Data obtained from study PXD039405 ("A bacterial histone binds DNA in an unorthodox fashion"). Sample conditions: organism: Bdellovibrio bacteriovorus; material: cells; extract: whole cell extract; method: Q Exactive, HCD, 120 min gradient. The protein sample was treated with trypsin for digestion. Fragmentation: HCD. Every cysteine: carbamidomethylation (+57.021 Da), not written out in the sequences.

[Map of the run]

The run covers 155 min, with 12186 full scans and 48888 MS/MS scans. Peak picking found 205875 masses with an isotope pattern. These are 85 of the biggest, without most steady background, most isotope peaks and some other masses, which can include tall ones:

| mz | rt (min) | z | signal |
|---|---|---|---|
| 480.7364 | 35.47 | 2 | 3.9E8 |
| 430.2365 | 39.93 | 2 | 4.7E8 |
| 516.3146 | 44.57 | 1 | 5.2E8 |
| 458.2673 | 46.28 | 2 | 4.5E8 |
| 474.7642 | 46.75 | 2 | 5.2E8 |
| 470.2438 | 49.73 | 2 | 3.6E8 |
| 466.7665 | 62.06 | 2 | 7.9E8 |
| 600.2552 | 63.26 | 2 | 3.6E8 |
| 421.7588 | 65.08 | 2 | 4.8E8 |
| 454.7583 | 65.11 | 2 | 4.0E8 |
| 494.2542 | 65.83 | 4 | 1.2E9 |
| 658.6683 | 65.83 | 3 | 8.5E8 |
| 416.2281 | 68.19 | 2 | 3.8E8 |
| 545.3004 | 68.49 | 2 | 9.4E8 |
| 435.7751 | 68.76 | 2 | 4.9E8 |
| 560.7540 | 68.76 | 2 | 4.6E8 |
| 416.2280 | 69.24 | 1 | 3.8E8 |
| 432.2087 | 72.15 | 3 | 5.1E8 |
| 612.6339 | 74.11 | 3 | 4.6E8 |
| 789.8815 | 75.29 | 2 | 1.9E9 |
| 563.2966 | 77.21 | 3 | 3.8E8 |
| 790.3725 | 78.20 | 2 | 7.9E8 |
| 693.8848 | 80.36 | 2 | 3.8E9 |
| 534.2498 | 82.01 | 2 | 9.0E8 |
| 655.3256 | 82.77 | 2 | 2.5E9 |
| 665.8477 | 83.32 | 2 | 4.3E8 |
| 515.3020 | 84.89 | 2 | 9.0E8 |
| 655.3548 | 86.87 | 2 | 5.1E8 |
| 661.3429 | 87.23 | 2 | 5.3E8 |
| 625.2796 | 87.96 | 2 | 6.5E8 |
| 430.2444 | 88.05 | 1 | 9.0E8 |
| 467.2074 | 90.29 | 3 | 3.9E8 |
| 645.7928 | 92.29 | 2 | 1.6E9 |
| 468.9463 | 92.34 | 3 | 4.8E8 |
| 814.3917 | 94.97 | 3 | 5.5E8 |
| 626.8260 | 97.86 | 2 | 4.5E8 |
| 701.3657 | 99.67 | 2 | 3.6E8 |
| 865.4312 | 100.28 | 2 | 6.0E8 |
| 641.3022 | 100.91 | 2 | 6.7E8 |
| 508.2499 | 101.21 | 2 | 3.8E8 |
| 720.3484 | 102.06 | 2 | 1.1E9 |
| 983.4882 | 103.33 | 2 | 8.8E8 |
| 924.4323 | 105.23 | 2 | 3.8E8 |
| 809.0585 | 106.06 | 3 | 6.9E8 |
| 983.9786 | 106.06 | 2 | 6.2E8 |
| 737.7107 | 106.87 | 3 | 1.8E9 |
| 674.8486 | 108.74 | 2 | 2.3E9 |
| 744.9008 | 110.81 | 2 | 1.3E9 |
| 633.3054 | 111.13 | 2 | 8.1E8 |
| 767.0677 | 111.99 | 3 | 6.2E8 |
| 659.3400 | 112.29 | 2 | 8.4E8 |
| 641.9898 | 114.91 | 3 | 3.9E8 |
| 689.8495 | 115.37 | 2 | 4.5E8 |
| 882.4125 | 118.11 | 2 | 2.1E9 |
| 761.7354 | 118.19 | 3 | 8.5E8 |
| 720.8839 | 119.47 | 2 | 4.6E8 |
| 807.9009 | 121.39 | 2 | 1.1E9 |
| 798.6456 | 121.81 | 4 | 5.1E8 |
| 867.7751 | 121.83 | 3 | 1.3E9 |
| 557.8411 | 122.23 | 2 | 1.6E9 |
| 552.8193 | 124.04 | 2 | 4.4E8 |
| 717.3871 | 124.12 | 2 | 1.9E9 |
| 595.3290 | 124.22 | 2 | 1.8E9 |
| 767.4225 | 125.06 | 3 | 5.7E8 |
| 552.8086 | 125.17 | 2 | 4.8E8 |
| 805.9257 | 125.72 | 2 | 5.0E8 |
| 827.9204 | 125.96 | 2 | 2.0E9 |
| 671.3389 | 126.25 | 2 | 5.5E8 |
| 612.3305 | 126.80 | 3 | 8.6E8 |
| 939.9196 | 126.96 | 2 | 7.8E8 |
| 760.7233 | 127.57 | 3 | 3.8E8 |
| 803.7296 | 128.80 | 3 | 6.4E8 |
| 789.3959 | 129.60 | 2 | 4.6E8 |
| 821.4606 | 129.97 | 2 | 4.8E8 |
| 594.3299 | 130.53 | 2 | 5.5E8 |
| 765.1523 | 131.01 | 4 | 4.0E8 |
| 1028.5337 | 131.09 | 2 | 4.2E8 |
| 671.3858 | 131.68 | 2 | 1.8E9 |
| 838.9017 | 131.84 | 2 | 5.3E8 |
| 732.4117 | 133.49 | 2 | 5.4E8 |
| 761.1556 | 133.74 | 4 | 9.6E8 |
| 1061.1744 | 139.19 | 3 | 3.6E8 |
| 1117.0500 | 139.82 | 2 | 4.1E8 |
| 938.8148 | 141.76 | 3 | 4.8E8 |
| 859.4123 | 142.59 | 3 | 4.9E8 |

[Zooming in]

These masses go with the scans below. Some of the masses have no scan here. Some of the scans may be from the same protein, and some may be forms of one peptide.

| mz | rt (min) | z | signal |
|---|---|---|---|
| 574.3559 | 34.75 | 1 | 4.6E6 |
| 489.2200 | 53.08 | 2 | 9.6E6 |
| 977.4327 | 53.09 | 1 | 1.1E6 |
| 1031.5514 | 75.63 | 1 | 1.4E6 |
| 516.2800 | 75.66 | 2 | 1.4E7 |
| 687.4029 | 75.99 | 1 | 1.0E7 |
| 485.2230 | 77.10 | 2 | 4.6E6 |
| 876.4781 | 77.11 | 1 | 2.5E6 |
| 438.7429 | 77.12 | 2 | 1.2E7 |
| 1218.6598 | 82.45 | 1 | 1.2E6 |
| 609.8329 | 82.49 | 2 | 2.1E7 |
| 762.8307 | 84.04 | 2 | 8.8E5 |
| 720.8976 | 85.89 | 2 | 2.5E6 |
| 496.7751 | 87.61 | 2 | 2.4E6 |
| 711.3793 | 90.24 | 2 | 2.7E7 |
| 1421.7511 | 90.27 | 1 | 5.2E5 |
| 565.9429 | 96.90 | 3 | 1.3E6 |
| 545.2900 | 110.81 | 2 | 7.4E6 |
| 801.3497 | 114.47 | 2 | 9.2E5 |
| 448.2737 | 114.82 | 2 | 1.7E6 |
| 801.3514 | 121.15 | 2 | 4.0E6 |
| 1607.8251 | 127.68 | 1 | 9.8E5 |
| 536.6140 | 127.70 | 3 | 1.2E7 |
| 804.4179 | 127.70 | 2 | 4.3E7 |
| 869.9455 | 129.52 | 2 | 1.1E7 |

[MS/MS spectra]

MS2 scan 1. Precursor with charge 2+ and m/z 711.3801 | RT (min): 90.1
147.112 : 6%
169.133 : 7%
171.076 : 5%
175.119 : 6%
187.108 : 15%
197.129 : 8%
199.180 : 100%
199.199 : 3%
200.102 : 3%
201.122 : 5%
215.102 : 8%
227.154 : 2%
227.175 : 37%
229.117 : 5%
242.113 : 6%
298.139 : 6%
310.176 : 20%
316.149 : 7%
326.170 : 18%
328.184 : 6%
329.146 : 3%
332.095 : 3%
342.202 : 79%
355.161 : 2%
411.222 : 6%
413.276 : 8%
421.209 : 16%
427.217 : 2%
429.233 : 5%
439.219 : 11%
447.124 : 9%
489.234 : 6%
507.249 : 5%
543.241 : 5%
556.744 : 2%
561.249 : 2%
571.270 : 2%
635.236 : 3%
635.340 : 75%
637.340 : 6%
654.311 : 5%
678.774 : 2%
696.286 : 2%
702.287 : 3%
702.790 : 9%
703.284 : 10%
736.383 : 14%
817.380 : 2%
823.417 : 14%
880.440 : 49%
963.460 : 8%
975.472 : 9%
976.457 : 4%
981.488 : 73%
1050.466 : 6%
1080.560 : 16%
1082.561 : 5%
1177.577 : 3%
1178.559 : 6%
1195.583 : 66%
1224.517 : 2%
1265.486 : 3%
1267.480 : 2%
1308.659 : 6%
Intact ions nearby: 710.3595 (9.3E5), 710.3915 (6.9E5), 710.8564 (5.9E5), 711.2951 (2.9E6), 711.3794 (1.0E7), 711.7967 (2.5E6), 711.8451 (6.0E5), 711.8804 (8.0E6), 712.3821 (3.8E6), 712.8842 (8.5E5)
Identified fragments: 147.112 is y1, 169.133 is PV-CO internal, 187.108 is DV-CO internal, 197.129 is PV internal, 199.180 is a2, 201.122 is VT internal, 215.102 is DV internal, 227.175 is b2, 229.117 is ID internal, 298.139 is DVT-H2O internal, 310.176 is y2, 316.149 is DVT internal, 326.170 is PVE internal, 328.184 is IDV internal, 342.202 is b3, 421.209 is y3-H2O, 427.217 is TPVE internal, 429.233 is IDVT internal, 439.219 is y3, 489.234 is PVEY internal, 635.340 is y5, 736.383 is y6, 823.417 is y7, 880.440 is y8, 981.488 is y9, 1080.560 is y10, 1177.577 is y11-H2O, 1178.559 is y11-NH3, 1195.583 is y11, 1308.659 is y12
Plausible peptides: {"IIDVTGSTPVEYK": "almost certain, 99%"}
Protein: DapD protein (dapD, Q6MM68)

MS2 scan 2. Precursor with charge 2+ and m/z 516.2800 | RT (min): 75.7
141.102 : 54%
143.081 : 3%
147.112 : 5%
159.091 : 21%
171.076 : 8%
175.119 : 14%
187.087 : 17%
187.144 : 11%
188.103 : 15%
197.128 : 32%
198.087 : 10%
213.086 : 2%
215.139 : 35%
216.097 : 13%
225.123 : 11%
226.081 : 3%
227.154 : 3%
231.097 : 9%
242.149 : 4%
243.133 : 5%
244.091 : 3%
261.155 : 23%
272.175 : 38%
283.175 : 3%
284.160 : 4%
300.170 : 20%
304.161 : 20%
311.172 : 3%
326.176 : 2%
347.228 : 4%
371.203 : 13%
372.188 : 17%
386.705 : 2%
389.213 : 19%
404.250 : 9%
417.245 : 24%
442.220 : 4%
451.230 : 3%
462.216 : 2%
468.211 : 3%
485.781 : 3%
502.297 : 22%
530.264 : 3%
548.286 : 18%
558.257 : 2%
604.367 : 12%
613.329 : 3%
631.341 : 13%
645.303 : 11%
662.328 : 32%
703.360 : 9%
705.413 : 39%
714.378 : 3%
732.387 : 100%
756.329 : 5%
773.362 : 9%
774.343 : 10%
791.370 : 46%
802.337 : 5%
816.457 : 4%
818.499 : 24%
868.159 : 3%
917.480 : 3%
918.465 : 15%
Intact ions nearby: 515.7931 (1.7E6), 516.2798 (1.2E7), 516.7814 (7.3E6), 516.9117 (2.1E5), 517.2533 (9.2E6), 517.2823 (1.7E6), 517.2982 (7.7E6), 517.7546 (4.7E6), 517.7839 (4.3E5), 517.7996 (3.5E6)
Identified fragments: 147.112 is y1, 159.091 is Imm-W, 261.155 is y3, 272.175 is a2, 300.170 is b2, 371.203 is y4-H2O, 372.188 is y4-NH3, 389.213 is y4, 502.297 is y5, 530.264 is b4, 613.329 is y6-H2O, 631.341 is y6, 714.378 is y7-H2O, 732.387 is y7, 918.465 is y8
Plausible peptides: {"LWTEIQGGK": "almost certain, 99%"}
Protein: DapD protein (dapD, Q6MM68)
Probably co-isolated: ELENMIER (2+), giving 175.119 is y1, 243.133 is b2, 304.161 is y2, 417.245 is y3, 548.286 is y4, 662.328 is y5, 791.370 is y6

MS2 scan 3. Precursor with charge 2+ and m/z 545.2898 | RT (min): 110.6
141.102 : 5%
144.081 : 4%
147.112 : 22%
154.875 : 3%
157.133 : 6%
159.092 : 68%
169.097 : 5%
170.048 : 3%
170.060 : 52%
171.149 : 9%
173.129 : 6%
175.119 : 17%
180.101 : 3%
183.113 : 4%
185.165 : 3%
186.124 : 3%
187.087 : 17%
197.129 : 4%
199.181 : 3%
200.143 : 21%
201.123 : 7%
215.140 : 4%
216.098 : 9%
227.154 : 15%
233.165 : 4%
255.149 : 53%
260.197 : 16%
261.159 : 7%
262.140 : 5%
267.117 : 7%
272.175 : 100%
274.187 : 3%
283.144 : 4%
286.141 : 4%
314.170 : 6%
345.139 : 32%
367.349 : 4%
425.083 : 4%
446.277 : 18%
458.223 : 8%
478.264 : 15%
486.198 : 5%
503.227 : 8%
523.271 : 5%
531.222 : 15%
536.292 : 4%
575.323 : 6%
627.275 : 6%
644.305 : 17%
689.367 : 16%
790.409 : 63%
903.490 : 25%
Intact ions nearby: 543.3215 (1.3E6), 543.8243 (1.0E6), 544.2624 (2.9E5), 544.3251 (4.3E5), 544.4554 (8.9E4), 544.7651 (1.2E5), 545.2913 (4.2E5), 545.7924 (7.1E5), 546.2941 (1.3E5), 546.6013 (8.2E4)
Identified fragments: 147.112 is y1, 159.092 is Imm-W, 197.129 is IT-H2O internal, 215.140 is IT internal, 216.098 is TN internal, 260.197 is y2, 272.175 is a2, 345.139 is TNE internal, 446.277 is y3, 458.223 is ITNE internal, 531.222 is TNEW internal, 536.292 is precursor-H2O^2+, 575.323 is y4, 627.275 is b5-NH3, 644.305 is b5, 689.367 is y5, 790.409 is y6, 903.490 is y7
Plausible peptides: {"WITNEWIK": "almost certain, 99%"}
Protein: DapD protein (dapD, Q6MM68)

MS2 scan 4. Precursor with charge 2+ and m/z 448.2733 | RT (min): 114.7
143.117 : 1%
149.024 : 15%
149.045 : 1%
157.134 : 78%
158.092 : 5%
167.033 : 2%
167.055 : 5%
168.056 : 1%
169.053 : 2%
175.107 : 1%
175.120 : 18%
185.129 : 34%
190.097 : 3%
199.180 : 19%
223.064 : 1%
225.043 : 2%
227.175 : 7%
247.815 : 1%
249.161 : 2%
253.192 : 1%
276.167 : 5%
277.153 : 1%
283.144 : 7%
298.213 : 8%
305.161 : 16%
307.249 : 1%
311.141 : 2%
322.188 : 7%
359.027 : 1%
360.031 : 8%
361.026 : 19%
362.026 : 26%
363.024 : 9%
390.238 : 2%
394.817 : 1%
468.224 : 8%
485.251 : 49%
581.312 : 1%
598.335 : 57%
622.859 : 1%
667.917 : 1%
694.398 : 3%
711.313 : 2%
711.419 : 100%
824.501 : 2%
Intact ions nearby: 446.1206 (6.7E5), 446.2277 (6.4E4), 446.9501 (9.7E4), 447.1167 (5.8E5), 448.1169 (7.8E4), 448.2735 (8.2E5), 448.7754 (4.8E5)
Identified fragments: 157.134 is a2, 158.092 is y1-NH3, 175.120 is y1, 185.129 is b2, 199.180 is IL-CO internal, 227.175 is IL internal, 249.161 is LY-CO internal, 277.153 is LY internal, 283.144 is YF-CO internal, 298.213 is b3, 305.161 is y2-NH3, 311.141 is YF internal, 322.188 is y2, 390.238 is LLY internal, 468.224 is y3-NH3, 485.251 is y3, 581.312 is y4-NH3, 598.335 is y4, 694.398 is y5-NH3, 711.419 is y5, 824.501 is y6
Plausible peptides: {"AILLYFR": "almost certain, 99%"}
Protein: DapD protein (dapD, Q6MM68)

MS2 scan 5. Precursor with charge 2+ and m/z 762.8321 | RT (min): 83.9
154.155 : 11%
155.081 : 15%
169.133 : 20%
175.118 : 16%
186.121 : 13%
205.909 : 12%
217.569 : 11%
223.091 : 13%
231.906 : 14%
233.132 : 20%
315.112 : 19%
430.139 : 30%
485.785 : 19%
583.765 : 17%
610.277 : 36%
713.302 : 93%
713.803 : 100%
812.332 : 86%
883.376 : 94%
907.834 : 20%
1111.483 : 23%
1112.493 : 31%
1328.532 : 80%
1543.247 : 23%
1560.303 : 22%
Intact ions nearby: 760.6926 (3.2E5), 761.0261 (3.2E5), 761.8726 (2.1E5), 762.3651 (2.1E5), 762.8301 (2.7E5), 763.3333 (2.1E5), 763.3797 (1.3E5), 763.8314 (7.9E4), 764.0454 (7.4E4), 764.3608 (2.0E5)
Identified fragments: 155.081 is PG internal, 169.133 is a2, 175.118 is y1, 315.112 is PGC internal, 430.139 is PGCD internal, 610.277 is y4, 713.302 is y12^2+, 713.803 is y12^2+ isotope, 812.332 is y6, 883.376 is y7, 1111.483 is y9, 1112.493 is y9 isotope, 1328.532 is y11
Plausible peptides: {"VPGCDLASDQFCR": "almost certain, 99%"}
Protein: Putative hydrolase (Bd0963, Q6MP97)

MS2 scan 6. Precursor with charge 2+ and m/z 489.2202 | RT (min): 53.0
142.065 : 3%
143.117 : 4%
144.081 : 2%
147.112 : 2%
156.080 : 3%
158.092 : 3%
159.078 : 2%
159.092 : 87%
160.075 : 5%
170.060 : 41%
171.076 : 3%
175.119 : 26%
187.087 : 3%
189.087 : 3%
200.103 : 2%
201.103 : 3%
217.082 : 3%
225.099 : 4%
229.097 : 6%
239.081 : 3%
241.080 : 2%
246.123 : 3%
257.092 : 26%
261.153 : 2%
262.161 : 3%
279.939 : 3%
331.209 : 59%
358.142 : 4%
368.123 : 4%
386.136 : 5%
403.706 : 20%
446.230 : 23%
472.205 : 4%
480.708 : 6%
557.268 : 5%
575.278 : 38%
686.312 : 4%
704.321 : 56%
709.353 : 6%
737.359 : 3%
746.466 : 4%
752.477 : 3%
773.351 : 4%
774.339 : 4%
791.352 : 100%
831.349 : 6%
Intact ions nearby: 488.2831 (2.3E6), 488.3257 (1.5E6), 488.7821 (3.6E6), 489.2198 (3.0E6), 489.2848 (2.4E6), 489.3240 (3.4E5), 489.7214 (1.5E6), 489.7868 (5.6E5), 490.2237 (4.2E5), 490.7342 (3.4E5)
Identified fragments: 158.092 is y1-NH3, 159.092 is Imm-W, 175.119 is y1, 189.087 is SE-CO internal, 217.082 is SE internal, 246.123 is a2, 331.209 is y3, 480.708 is precursor-NH3^2+, 557.268 is y5-H2O, 575.278 is y5, 686.312 is y6-H2O, 704.321 is y6, 791.352 is y7
Plausible peptides: {"WSEEDGVR": "almost certain, 99%"}
Protein: DapD protein (dapD, Q6MM68)

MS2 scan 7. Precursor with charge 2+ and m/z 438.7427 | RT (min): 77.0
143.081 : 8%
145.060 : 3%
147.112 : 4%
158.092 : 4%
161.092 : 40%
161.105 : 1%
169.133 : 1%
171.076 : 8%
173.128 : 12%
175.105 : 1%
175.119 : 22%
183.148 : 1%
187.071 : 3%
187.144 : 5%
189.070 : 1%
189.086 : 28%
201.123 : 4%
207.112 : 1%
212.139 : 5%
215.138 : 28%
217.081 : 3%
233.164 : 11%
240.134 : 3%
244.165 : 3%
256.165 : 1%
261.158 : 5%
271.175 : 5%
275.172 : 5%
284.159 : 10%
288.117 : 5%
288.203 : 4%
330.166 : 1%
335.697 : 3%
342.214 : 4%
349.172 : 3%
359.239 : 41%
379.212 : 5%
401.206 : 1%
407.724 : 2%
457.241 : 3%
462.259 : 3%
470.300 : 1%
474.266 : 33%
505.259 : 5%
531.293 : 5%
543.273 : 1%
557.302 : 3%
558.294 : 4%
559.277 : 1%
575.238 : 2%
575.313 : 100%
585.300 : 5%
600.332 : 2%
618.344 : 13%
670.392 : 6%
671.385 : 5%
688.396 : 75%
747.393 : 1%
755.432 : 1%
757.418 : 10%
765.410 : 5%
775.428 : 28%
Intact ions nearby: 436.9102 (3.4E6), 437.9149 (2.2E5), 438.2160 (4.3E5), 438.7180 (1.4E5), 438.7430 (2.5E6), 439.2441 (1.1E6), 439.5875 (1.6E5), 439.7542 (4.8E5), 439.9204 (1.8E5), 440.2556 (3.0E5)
Identified fragments: 158.092 is y1-NH3, 161.092 is a2, 171.076 is b2-H2O, 173.128 is SL-CO internal, 175.119 is y1, 187.071 is DA internal, 187.144 is LT-CO internal, 189.086 is b2, 201.123 is SL internal, 215.138 is LT internal, 217.081 is TD internal, 271.175 is y2-NH3, 284.159 is b3-H2O, 288.117 is TDA internal, 288.203 is y2, 330.166 is LTD internal, 335.697 is y6-H2O^2+, 342.214 is y3-NH3, 359.239 is y3, 379.212 is y7-H2O^2+, 457.241 is y4-NH3, 474.266 is y4, 557.302 is y5-H2O, 575.313 is y5, 670.392 is y6-H2O, 688.396 is y6, 757.418 is y7-H2O, 775.428 is y7
Plausible peptides: {"TSLTDALR": "almost certain, 99%"}
Protein: DapD protein (dapD, Q6MM68)

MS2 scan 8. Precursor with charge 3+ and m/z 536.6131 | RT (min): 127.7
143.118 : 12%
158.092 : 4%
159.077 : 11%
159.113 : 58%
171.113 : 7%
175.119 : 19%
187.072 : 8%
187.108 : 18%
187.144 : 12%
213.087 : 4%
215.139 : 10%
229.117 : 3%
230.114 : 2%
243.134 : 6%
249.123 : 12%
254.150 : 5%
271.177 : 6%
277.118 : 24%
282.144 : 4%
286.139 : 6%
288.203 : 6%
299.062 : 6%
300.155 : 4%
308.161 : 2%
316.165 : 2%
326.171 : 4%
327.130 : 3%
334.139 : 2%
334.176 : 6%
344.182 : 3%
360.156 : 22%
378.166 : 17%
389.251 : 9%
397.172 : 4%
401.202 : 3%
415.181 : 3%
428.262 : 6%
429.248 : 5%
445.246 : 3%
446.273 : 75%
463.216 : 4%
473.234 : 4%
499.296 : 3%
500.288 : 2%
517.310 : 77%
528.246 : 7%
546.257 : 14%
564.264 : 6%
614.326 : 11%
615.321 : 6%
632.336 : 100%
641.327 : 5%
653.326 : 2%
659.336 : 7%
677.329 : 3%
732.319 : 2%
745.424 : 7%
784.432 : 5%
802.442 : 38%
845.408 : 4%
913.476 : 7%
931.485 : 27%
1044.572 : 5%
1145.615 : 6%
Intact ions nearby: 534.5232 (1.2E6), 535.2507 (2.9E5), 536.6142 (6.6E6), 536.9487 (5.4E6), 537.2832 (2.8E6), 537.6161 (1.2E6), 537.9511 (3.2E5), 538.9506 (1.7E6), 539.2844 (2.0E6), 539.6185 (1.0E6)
Identified fragments: 143.118 is GL-CO internal, 158.092 is y1-NH3, 159.077 is GT internal, 159.113 is a2, 171.113 is GL internal, 175.119 is y1, 187.072 is EG internal, 187.108 is b2, 187.144 is TI-CO internal, 215.139 is TI internal, 229.117 is LD internal, 230.114 is AGT internal, 243.134 is IE internal, 249.123 is FE-CO internal, 271.177 is y2-NH3, 277.118 is FE internal, 282.144 is IEG-H2O internal, 286.139 is GLD internal, 288.203 is y2, 300.155 is IEG internal, 308.161 is y6-NH3^2+, 316.165 is b3-H2O, 326.171 is ETI-H2O internal, 334.176 is b3, 344.182 is ETI internal, 360.156 is FET-H2O internal, 378.166 is FET internal, 389.251 is y3, 401.202 is TIEG internal, 415.181 is EGLD internal, 428.262 is y4-H2O, 429.248 is y4-NH3, 446.273 is y4, 463.216 is b4, 499.296 is y5-H2O, 500.288 is y5-NH3, 517.310 is y5, 546.257 is b5-H2O, 564.264 is b5, 614.326 is y6-H2O, 632.336 is y6, 659.336 is b6-H2O, 745.424 is y7, 784.432 is y8-H2O, 802.442 is y8, 845.408 is b8-H2O, 913.476 is y9-H2O, 931.485 is y9, 1044.572 is y10, 1145.615 is y11
Plausible peptides: {"SVFETIEGLDAGTLR": "almost certain, 99%"}
Protein: DapD protein (dapD, Q6MM68)

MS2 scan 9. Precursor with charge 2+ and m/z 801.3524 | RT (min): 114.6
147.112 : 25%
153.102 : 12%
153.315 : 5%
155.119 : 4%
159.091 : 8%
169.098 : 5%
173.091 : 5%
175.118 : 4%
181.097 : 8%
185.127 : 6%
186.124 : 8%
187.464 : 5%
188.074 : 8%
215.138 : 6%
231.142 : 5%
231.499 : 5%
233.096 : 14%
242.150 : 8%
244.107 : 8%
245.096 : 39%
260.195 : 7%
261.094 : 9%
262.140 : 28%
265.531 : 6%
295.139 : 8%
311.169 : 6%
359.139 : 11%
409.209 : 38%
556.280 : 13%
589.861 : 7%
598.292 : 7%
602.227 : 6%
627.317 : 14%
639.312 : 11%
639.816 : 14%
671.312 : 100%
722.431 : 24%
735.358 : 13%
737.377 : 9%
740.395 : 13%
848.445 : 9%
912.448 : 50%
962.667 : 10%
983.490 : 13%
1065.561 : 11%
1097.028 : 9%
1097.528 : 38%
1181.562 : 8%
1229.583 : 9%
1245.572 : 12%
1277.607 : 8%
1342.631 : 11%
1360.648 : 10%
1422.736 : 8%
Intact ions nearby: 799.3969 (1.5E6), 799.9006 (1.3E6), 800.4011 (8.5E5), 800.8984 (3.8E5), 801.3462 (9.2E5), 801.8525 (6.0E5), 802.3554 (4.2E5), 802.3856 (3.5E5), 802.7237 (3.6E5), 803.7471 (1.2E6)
Identified fragments: 147.112 is y1, 185.127 is LA internal, 233.096 is a2, 245.096 is PM[Oxidation] internal, 261.094 is b2, 262.140 is y2, 359.139 is PM[Oxidation]N internal, 409.209 is y3, 556.280 is y4, 602.227 is PM[Oxidation]NAGD internal, 627.317 is y5, 639.312 is y12-CH4SO^2+, 639.816 is y12-CH4SO^2+ isotope, 671.312 is y12^2+, 740.395 is y6, 912.448 is y8, 983.490 is y9, 1097.528 is y10
Plausible peptides: {"MEPM[Oxidation]NAGDLAFFDK": "more likely than not, 70%", "MEPM[Oxidation]NAGDIAFFDK": "less likely, 25%"}
The I/L forms fit the peaks equally well.
Protein: DapD protein (dapD, Q6MM68)

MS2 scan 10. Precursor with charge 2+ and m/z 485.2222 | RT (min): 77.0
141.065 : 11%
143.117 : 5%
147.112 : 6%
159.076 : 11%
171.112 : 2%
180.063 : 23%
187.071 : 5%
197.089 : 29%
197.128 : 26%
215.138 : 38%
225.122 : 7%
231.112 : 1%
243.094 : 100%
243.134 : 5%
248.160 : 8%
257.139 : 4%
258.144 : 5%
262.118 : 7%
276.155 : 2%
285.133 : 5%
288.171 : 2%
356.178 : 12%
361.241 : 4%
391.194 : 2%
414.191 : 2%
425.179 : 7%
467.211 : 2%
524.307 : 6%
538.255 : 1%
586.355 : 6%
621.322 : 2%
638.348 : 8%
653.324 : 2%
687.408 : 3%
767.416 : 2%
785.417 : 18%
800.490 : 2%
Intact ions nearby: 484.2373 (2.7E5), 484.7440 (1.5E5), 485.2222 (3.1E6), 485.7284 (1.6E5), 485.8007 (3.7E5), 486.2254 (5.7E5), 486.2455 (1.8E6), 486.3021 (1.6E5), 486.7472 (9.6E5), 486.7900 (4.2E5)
Identified fragments: 147.112 is y1, 257.139 is a2, 258.144 is y2-H2O, 276.155 is y2, 285.133 is b2, 414.191 is b3-H2O, 538.255 is y4
Plausible peptides: {"HFFFDEK": "about even, 60%", "something else": "about even, 40%"}
Protein: Putative hydrolase (Bd0963, Q6MP97), if the peptide is right

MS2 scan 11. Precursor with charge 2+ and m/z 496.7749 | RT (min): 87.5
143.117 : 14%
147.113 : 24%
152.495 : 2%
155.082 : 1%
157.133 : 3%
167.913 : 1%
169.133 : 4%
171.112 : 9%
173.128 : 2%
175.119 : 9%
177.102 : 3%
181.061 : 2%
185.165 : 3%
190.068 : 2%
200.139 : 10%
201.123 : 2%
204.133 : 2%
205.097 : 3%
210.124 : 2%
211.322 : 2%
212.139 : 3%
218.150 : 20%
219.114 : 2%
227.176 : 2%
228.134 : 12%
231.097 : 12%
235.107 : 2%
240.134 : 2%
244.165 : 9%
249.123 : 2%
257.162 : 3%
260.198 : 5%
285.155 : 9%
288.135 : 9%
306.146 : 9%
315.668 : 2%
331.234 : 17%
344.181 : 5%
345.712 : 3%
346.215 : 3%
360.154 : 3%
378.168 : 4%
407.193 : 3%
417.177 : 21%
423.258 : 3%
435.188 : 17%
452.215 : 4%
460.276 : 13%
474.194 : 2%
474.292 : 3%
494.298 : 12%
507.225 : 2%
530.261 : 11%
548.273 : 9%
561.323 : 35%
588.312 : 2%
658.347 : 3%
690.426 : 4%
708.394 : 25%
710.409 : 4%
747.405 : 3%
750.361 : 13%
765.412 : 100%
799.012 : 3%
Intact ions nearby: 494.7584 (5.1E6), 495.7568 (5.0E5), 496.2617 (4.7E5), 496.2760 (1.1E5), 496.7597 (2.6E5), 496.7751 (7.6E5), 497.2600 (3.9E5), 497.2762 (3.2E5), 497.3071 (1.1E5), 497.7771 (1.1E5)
Identified fragments: 143.117 is GL-CO internal, 147.113 is y1, 171.112 is GL internal, 177.102 is GF-CO internal, 200.139 is a3, 201.123 is y2-NH3, 205.097 is GF internal, 210.124 is b3-H2O, 218.150 is y2, 228.134 is b3, 231.097 is TE internal, 249.123 is FT internal, 257.162 is a4, 285.155 is b4, 288.135 is GFT-H2O internal, 306.146 is GFT internal, 331.234 is y3, 344.181 is TEI internal, 360.154 is FTE-H2O internal, 378.168 is FTE internal, 435.188 is GFTE internal, 460.276 is y4, 561.323 is y5, 708.394 is y6, 747.405 is y7-H2O, 765.412 is y7
Plausible peptides: {"GGLGFTEIAK": "almost certain, 99%"}
Protein: Putative hydrolase (Bd0963, Q6MP97)

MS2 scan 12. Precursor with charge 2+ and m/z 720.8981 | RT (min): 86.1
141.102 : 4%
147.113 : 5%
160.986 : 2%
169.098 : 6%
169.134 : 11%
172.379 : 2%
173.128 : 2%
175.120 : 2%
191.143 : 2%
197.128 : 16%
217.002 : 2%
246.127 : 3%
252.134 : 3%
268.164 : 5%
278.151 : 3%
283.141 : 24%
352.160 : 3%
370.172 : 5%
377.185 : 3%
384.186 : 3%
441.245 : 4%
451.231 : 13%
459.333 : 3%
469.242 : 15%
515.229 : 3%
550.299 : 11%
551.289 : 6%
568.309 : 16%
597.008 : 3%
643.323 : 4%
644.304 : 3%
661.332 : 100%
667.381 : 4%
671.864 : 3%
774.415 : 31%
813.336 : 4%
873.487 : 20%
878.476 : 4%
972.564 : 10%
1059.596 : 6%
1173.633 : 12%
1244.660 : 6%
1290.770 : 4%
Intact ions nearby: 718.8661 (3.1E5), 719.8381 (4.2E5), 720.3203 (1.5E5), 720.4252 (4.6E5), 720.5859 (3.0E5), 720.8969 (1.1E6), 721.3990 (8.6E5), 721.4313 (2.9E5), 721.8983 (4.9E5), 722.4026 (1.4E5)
Identified fragments: 141.102 is PA-CO internal, 147.113 is y1, 169.098 is PA internal, 169.134 is a2, 197.128 is b2, 268.164 is b3, 278.151 is y2, 283.141 is PAN internal, 370.172 is PANS internal, 384.186 is PGTQ internal, 441.245 is a5, 451.231 is b5-H2O, 469.242 is b5, 515.229 is PGTQM internal, 550.299 is b6-H2O, 551.289 is b6-NH3, 568.309 is b6, 643.323 is y6-H2O, 644.304 is y6-NH3, 661.332 is y6, 667.381 is b7, 774.415 is y7, 873.487 is y8, 972.564 is y9, 1059.596 is y10, 1173.633 is y11, 1244.660 is y12
Plausible peptides: {"VPANSVVIPGTQMK": "almost certain, 99%"}
Protein: DapD protein (dapD, Q6MM68)

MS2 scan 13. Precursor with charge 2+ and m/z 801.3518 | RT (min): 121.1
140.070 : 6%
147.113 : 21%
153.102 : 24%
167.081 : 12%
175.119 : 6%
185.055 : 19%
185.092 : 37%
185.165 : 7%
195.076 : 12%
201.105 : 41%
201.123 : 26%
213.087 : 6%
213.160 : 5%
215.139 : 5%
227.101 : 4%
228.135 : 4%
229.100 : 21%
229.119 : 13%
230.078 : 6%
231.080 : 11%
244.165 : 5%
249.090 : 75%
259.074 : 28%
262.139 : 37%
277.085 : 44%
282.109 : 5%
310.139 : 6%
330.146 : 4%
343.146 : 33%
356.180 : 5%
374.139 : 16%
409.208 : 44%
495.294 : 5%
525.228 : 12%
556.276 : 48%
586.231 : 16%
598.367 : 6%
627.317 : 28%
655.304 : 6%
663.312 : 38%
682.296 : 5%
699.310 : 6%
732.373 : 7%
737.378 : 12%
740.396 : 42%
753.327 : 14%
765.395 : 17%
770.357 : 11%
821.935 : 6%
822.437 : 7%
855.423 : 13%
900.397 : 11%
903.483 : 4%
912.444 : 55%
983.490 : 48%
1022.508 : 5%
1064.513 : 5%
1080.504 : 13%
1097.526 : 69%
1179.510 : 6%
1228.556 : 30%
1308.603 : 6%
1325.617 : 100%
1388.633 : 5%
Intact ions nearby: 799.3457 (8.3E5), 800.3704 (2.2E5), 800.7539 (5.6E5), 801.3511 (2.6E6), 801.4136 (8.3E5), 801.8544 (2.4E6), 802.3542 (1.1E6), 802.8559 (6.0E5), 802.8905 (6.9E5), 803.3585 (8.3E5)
Identified fragments: 147.113 is y1, 201.105 is PM-CO internal, 201.123 is DL-CO internal, 213.087 is b2-CH4SO, 227.101 is EP internal, 229.100 is PM internal, 229.119 is DL internal, 249.090 is a2, 259.074 is b2-H2O, 262.139 is y2, 277.085 is b2, 310.139 is b3-CH4SO, 343.146 is PMN internal, 374.139 is b3, 409.208 is y3, 556.276 is y4, 586.231 is PMNAGD internal, 627.317 is y5, 663.312 is y12^2+, 740.396 is y6, 855.423 is y7, 912.444 is y8, 983.490 is y9, 1080.504 is y10-NH3, 1097.526 is y10, 1228.556 is y11, 1325.617 is y12
Plausible peptides: {"M[Oxidation]EPMNAGDLAFFDK": "more likely than not, 70%", "M[Oxidation]EPMNAGDIAFFDK": "less likely, 25%"}
The I/L forms fit the peaks equally well.
Protein: DapD protein (dapD, Q6MM68)

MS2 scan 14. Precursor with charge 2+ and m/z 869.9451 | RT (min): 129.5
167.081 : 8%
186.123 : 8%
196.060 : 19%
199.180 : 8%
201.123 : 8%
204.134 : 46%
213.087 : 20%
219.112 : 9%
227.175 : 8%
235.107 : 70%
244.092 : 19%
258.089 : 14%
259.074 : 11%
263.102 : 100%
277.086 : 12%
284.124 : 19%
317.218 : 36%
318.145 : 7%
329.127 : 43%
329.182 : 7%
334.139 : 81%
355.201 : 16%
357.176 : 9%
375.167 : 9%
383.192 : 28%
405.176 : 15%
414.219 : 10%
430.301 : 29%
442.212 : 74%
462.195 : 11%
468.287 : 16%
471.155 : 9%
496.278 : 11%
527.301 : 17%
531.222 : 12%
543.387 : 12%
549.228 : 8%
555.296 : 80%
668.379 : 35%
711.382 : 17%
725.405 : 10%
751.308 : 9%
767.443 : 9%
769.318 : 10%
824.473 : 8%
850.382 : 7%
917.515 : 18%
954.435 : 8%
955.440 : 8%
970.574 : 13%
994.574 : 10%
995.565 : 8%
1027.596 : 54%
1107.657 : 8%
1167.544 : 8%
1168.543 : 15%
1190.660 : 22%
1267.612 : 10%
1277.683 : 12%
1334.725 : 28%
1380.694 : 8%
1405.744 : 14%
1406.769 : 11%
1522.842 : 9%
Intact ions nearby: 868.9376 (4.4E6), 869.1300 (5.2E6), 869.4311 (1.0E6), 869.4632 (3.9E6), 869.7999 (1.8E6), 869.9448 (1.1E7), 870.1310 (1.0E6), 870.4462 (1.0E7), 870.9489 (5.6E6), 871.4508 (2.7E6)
Identified fragments: 186.123 is y2-H2O, 199.180 is LI-CO internal, 204.134 is y2, 219.112 is FA internal, 227.175 is LI internal, 235.107 is a2, 258.089 is PC internal, 263.102 is b2, 317.218 is y3, 329.127 is PCA internal, 334.139 is b3, 405.176 is b4, 430.301 is y4, 442.212 is PCAL internal, 462.195 is b5, 531.222 is b6-H2O, 543.387 is y5, 549.228 is b6, 555.296 is PCALI internal, 668.379 is PCALII internal, 751.308 is b8-H2O, 769.318 is b8, 970.574 is y9, 1027.596 is y10, 1190.660 is y11, 1277.683 is y12, 1405.744 is y14
Plausible peptides: {"DFAAGSYGVPCALIIGK": "almost certain, 99%"}
Protein: DapD protein (dapD, Q6MM68)

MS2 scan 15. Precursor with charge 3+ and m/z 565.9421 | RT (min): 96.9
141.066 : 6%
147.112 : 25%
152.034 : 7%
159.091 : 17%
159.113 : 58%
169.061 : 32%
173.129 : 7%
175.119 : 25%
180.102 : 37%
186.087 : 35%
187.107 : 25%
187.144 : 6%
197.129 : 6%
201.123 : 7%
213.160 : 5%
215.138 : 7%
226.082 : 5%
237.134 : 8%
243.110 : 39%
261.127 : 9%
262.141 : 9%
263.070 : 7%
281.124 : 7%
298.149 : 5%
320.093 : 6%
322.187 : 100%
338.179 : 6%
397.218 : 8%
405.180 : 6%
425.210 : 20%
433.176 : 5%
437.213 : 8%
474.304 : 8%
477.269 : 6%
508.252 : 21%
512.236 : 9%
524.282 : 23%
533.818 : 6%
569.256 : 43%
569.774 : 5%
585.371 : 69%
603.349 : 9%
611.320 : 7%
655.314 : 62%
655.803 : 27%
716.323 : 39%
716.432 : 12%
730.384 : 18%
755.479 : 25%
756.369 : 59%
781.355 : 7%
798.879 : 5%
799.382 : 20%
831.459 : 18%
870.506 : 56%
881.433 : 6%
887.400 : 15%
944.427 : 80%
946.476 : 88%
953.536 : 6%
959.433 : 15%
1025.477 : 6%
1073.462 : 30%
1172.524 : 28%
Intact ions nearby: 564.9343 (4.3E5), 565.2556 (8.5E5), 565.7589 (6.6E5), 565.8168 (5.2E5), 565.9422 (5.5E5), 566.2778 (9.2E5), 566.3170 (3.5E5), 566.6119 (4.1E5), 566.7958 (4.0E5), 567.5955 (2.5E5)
Identified fragments: 147.112 is y1, 159.091 is Imm-W, 159.113 is a2, 187.107 is b2, 262.141 is y2, 338.179 is SIH internal, 425.210 is y3, 512.236 is y4, 524.282 is b5, 569.256 is y5, 655.314 is y11^2+, 716.323 is y6, 798.879 is y14^2+, 959.433 is y8, 1073.462 is y9, 1172.524 is y10
Plausible peptides: {"VSSIHVNGWFGSYDK": "almost certain, 99%"}
Protein: Putative hydrolase (Bd0963, Q6MP97)
Probably co-isolated: IM[Oxidation]DGLPVTIR (2+), giving 175.119 is y1, 261.127 is b2, 433.176 is b4, 585.371 is y5, 755.479 is y7, 870.506 is y8

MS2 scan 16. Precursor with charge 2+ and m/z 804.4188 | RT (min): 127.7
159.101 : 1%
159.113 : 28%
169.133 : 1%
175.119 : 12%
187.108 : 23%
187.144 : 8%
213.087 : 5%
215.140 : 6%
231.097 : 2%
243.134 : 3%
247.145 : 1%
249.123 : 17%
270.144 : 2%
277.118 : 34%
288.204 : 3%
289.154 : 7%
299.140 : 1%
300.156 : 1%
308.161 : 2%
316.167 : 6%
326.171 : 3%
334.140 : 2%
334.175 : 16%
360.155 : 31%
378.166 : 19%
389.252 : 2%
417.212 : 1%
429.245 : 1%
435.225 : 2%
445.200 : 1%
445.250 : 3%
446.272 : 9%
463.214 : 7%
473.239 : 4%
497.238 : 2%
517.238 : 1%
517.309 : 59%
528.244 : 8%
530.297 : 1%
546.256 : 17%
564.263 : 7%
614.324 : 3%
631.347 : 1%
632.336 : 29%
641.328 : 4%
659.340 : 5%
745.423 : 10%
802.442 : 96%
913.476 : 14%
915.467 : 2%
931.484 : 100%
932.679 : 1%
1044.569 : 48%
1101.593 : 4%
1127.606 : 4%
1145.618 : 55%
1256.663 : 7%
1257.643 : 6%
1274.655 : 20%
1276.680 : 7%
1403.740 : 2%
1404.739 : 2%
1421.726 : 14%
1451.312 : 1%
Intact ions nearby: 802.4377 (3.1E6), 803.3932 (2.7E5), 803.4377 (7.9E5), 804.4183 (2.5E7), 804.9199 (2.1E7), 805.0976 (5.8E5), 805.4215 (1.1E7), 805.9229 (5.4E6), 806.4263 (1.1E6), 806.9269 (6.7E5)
Same neutral mass as scan 8, in a different charge state and at about the same time. Shared peaks include that scan's y4, y5, y6, y7, y8, y9, y10 and y11.
Identified fragments: 159.113 is a2, 175.119 is y1, 187.108 is b2, 187.144 is TI-CO internal, 213.087 is ET-H2O internal, 215.140 is TI internal, 231.097 is ET internal, 243.134 is IE internal, 247.145 is VF internal, 249.123 is FE-CO internal, 277.118 is FE internal, 288.204 is y2, 300.156 is IEG internal, 316.167 is b3-H2O, 334.175 is b3, 360.155 is FET-H2O internal, 378.166 is FET internal, 389.252 is y3, 429.245 is y4-NH3, 435.225 is a4, 446.272 is y4, 463.214 is b4, 517.309 is y5, 546.256 is b5-H2O, 564.263 is b5, 614.324 is y6-H2O, 632.336 is y6, 659.340 is b6-H2O, 745.423 is y7, 802.442 is y8, 913.476 is y9-H2O, 931.484 is y9, 1044.569 is y10, 1127.606 is y11-H2O, 1145.618 is y11, 1257.643 is y12-NH3, 1274.655 is y12, 1421.726 is y13
Plausible peptides: {"SVFETIEGLDAGTLR": "almost certain, 99%"}
Protein: DapD protein (dapD, Q6MM68)

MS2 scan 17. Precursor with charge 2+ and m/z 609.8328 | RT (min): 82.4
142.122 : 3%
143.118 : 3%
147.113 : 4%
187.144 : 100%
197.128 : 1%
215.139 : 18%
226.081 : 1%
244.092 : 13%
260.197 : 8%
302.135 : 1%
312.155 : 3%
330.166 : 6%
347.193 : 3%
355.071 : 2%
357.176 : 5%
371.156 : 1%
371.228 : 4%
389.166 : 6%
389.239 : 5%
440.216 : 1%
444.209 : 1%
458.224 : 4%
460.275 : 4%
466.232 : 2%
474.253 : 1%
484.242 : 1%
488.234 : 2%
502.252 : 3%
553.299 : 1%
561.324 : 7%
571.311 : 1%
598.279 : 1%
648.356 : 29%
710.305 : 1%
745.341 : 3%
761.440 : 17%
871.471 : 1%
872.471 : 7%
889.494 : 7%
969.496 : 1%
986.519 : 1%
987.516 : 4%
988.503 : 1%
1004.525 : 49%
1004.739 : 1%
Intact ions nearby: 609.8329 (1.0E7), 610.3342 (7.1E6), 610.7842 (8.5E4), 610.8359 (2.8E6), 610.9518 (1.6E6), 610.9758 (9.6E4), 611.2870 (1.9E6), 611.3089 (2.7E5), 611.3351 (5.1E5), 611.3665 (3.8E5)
Identified fragments: 147.113 is y1, 187.144 is a2, 197.128 is b2-H2O, 215.139 is b2, 244.092 is DQ internal, 260.197 is y2, 302.135 is TAE internal, 312.155 is b3-H2O, 330.166 is b3, 357.176 is IDQ internal, 371.228 is y3-H2O, 389.166 is STAE internal, 389.239 is y3, 440.216 is b4-H2O, 444.209 is DQLS internal, 458.224 is b4, 460.275 is y4, 553.299 is b5-H2O, 561.324 is y5, 571.311 is b5, 648.356 is y6, 761.440 is y7, 872.471 is y8-NH3, 889.494 is y8, 986.519 is y9-H2O, 1004.525 is y9
Plausible peptides: {"TIDQLSTAELK": "almost certain, 99%"}
Protein: DapD protein (dapD, Q6MM68)

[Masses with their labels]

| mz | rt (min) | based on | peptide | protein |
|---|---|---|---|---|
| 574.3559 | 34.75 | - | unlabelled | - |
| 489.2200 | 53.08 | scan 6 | WSEEDGVR | dapD |
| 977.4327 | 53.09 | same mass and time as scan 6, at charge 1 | WSEEDGVR | dapD |
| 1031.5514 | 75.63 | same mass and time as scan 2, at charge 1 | LWTEIQGGK | dapD |
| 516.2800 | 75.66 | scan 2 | LWTEIQGGK | dapD |
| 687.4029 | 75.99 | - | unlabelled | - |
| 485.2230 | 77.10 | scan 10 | HFFFDEK (uncertain) | Putative hydrolase (Q6MP97), if the peptide is right |
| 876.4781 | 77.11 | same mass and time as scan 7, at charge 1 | TSLTDALR | dapD |
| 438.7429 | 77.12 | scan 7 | TSLTDALR | dapD |
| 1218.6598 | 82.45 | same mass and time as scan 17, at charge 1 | TIDQLSTAELK | dapD |
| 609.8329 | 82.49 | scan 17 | TIDQLSTAELK | dapD |
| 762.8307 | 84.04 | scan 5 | VPGCDLASDQFCR | Putative hydrolase (Q6MP97) |
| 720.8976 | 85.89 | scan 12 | VPANSVVIPGTQMK | dapD |
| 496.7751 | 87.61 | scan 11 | GGLGFTEIAK | Putative hydrolase (Q6MP97) |
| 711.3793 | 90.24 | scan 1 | IIDVTGSTPVEYK | dapD |
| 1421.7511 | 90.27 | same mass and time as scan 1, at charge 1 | IIDVTGSTPVEYK | dapD |
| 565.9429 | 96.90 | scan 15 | VSSIHVNGWFGSYDK | Putative hydrolase (Q6MP97) |
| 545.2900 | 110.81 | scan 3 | WITNEWIK | dapD |
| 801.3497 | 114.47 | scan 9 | MEPM[Oxidation]NAGDLAFFDK (I or L uncertain) | dapD |
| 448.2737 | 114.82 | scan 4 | AILLYFR | dapD |
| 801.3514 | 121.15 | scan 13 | M[Oxidation]EPMNAGDLAFFDK (I or L uncertain) | dapD |
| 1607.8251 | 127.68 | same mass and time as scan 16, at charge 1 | SVFETIEGLDAGTLR | dapD |
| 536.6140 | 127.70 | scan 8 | SVFETIEGLDAGTLR | dapD |
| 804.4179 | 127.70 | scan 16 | SVFETIEGLDAGTLR | dapD |
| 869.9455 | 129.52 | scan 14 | DFAAGSYGVPCALIIGK | dapD |

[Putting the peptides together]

- Scans 1, 2, 3, 4, 6, 7, 8, 9, 12, 13, 14, 16 and 17: 11 peptides of DapD protein (dapD, Q6MM68). These scans cover residues 8-42, 51-58, 60-66, 70-83, 89-96, 206-218, 221-251 and 260-267 of its 273 residues.
- Scans 5, 11 and 15: 3 peptides of Putative hydrolase (Bd0963, Q6MP97). These scans cover residues 132-144, 180-194 and 261-270 of its 277 residues. Scan 10 may belong here too.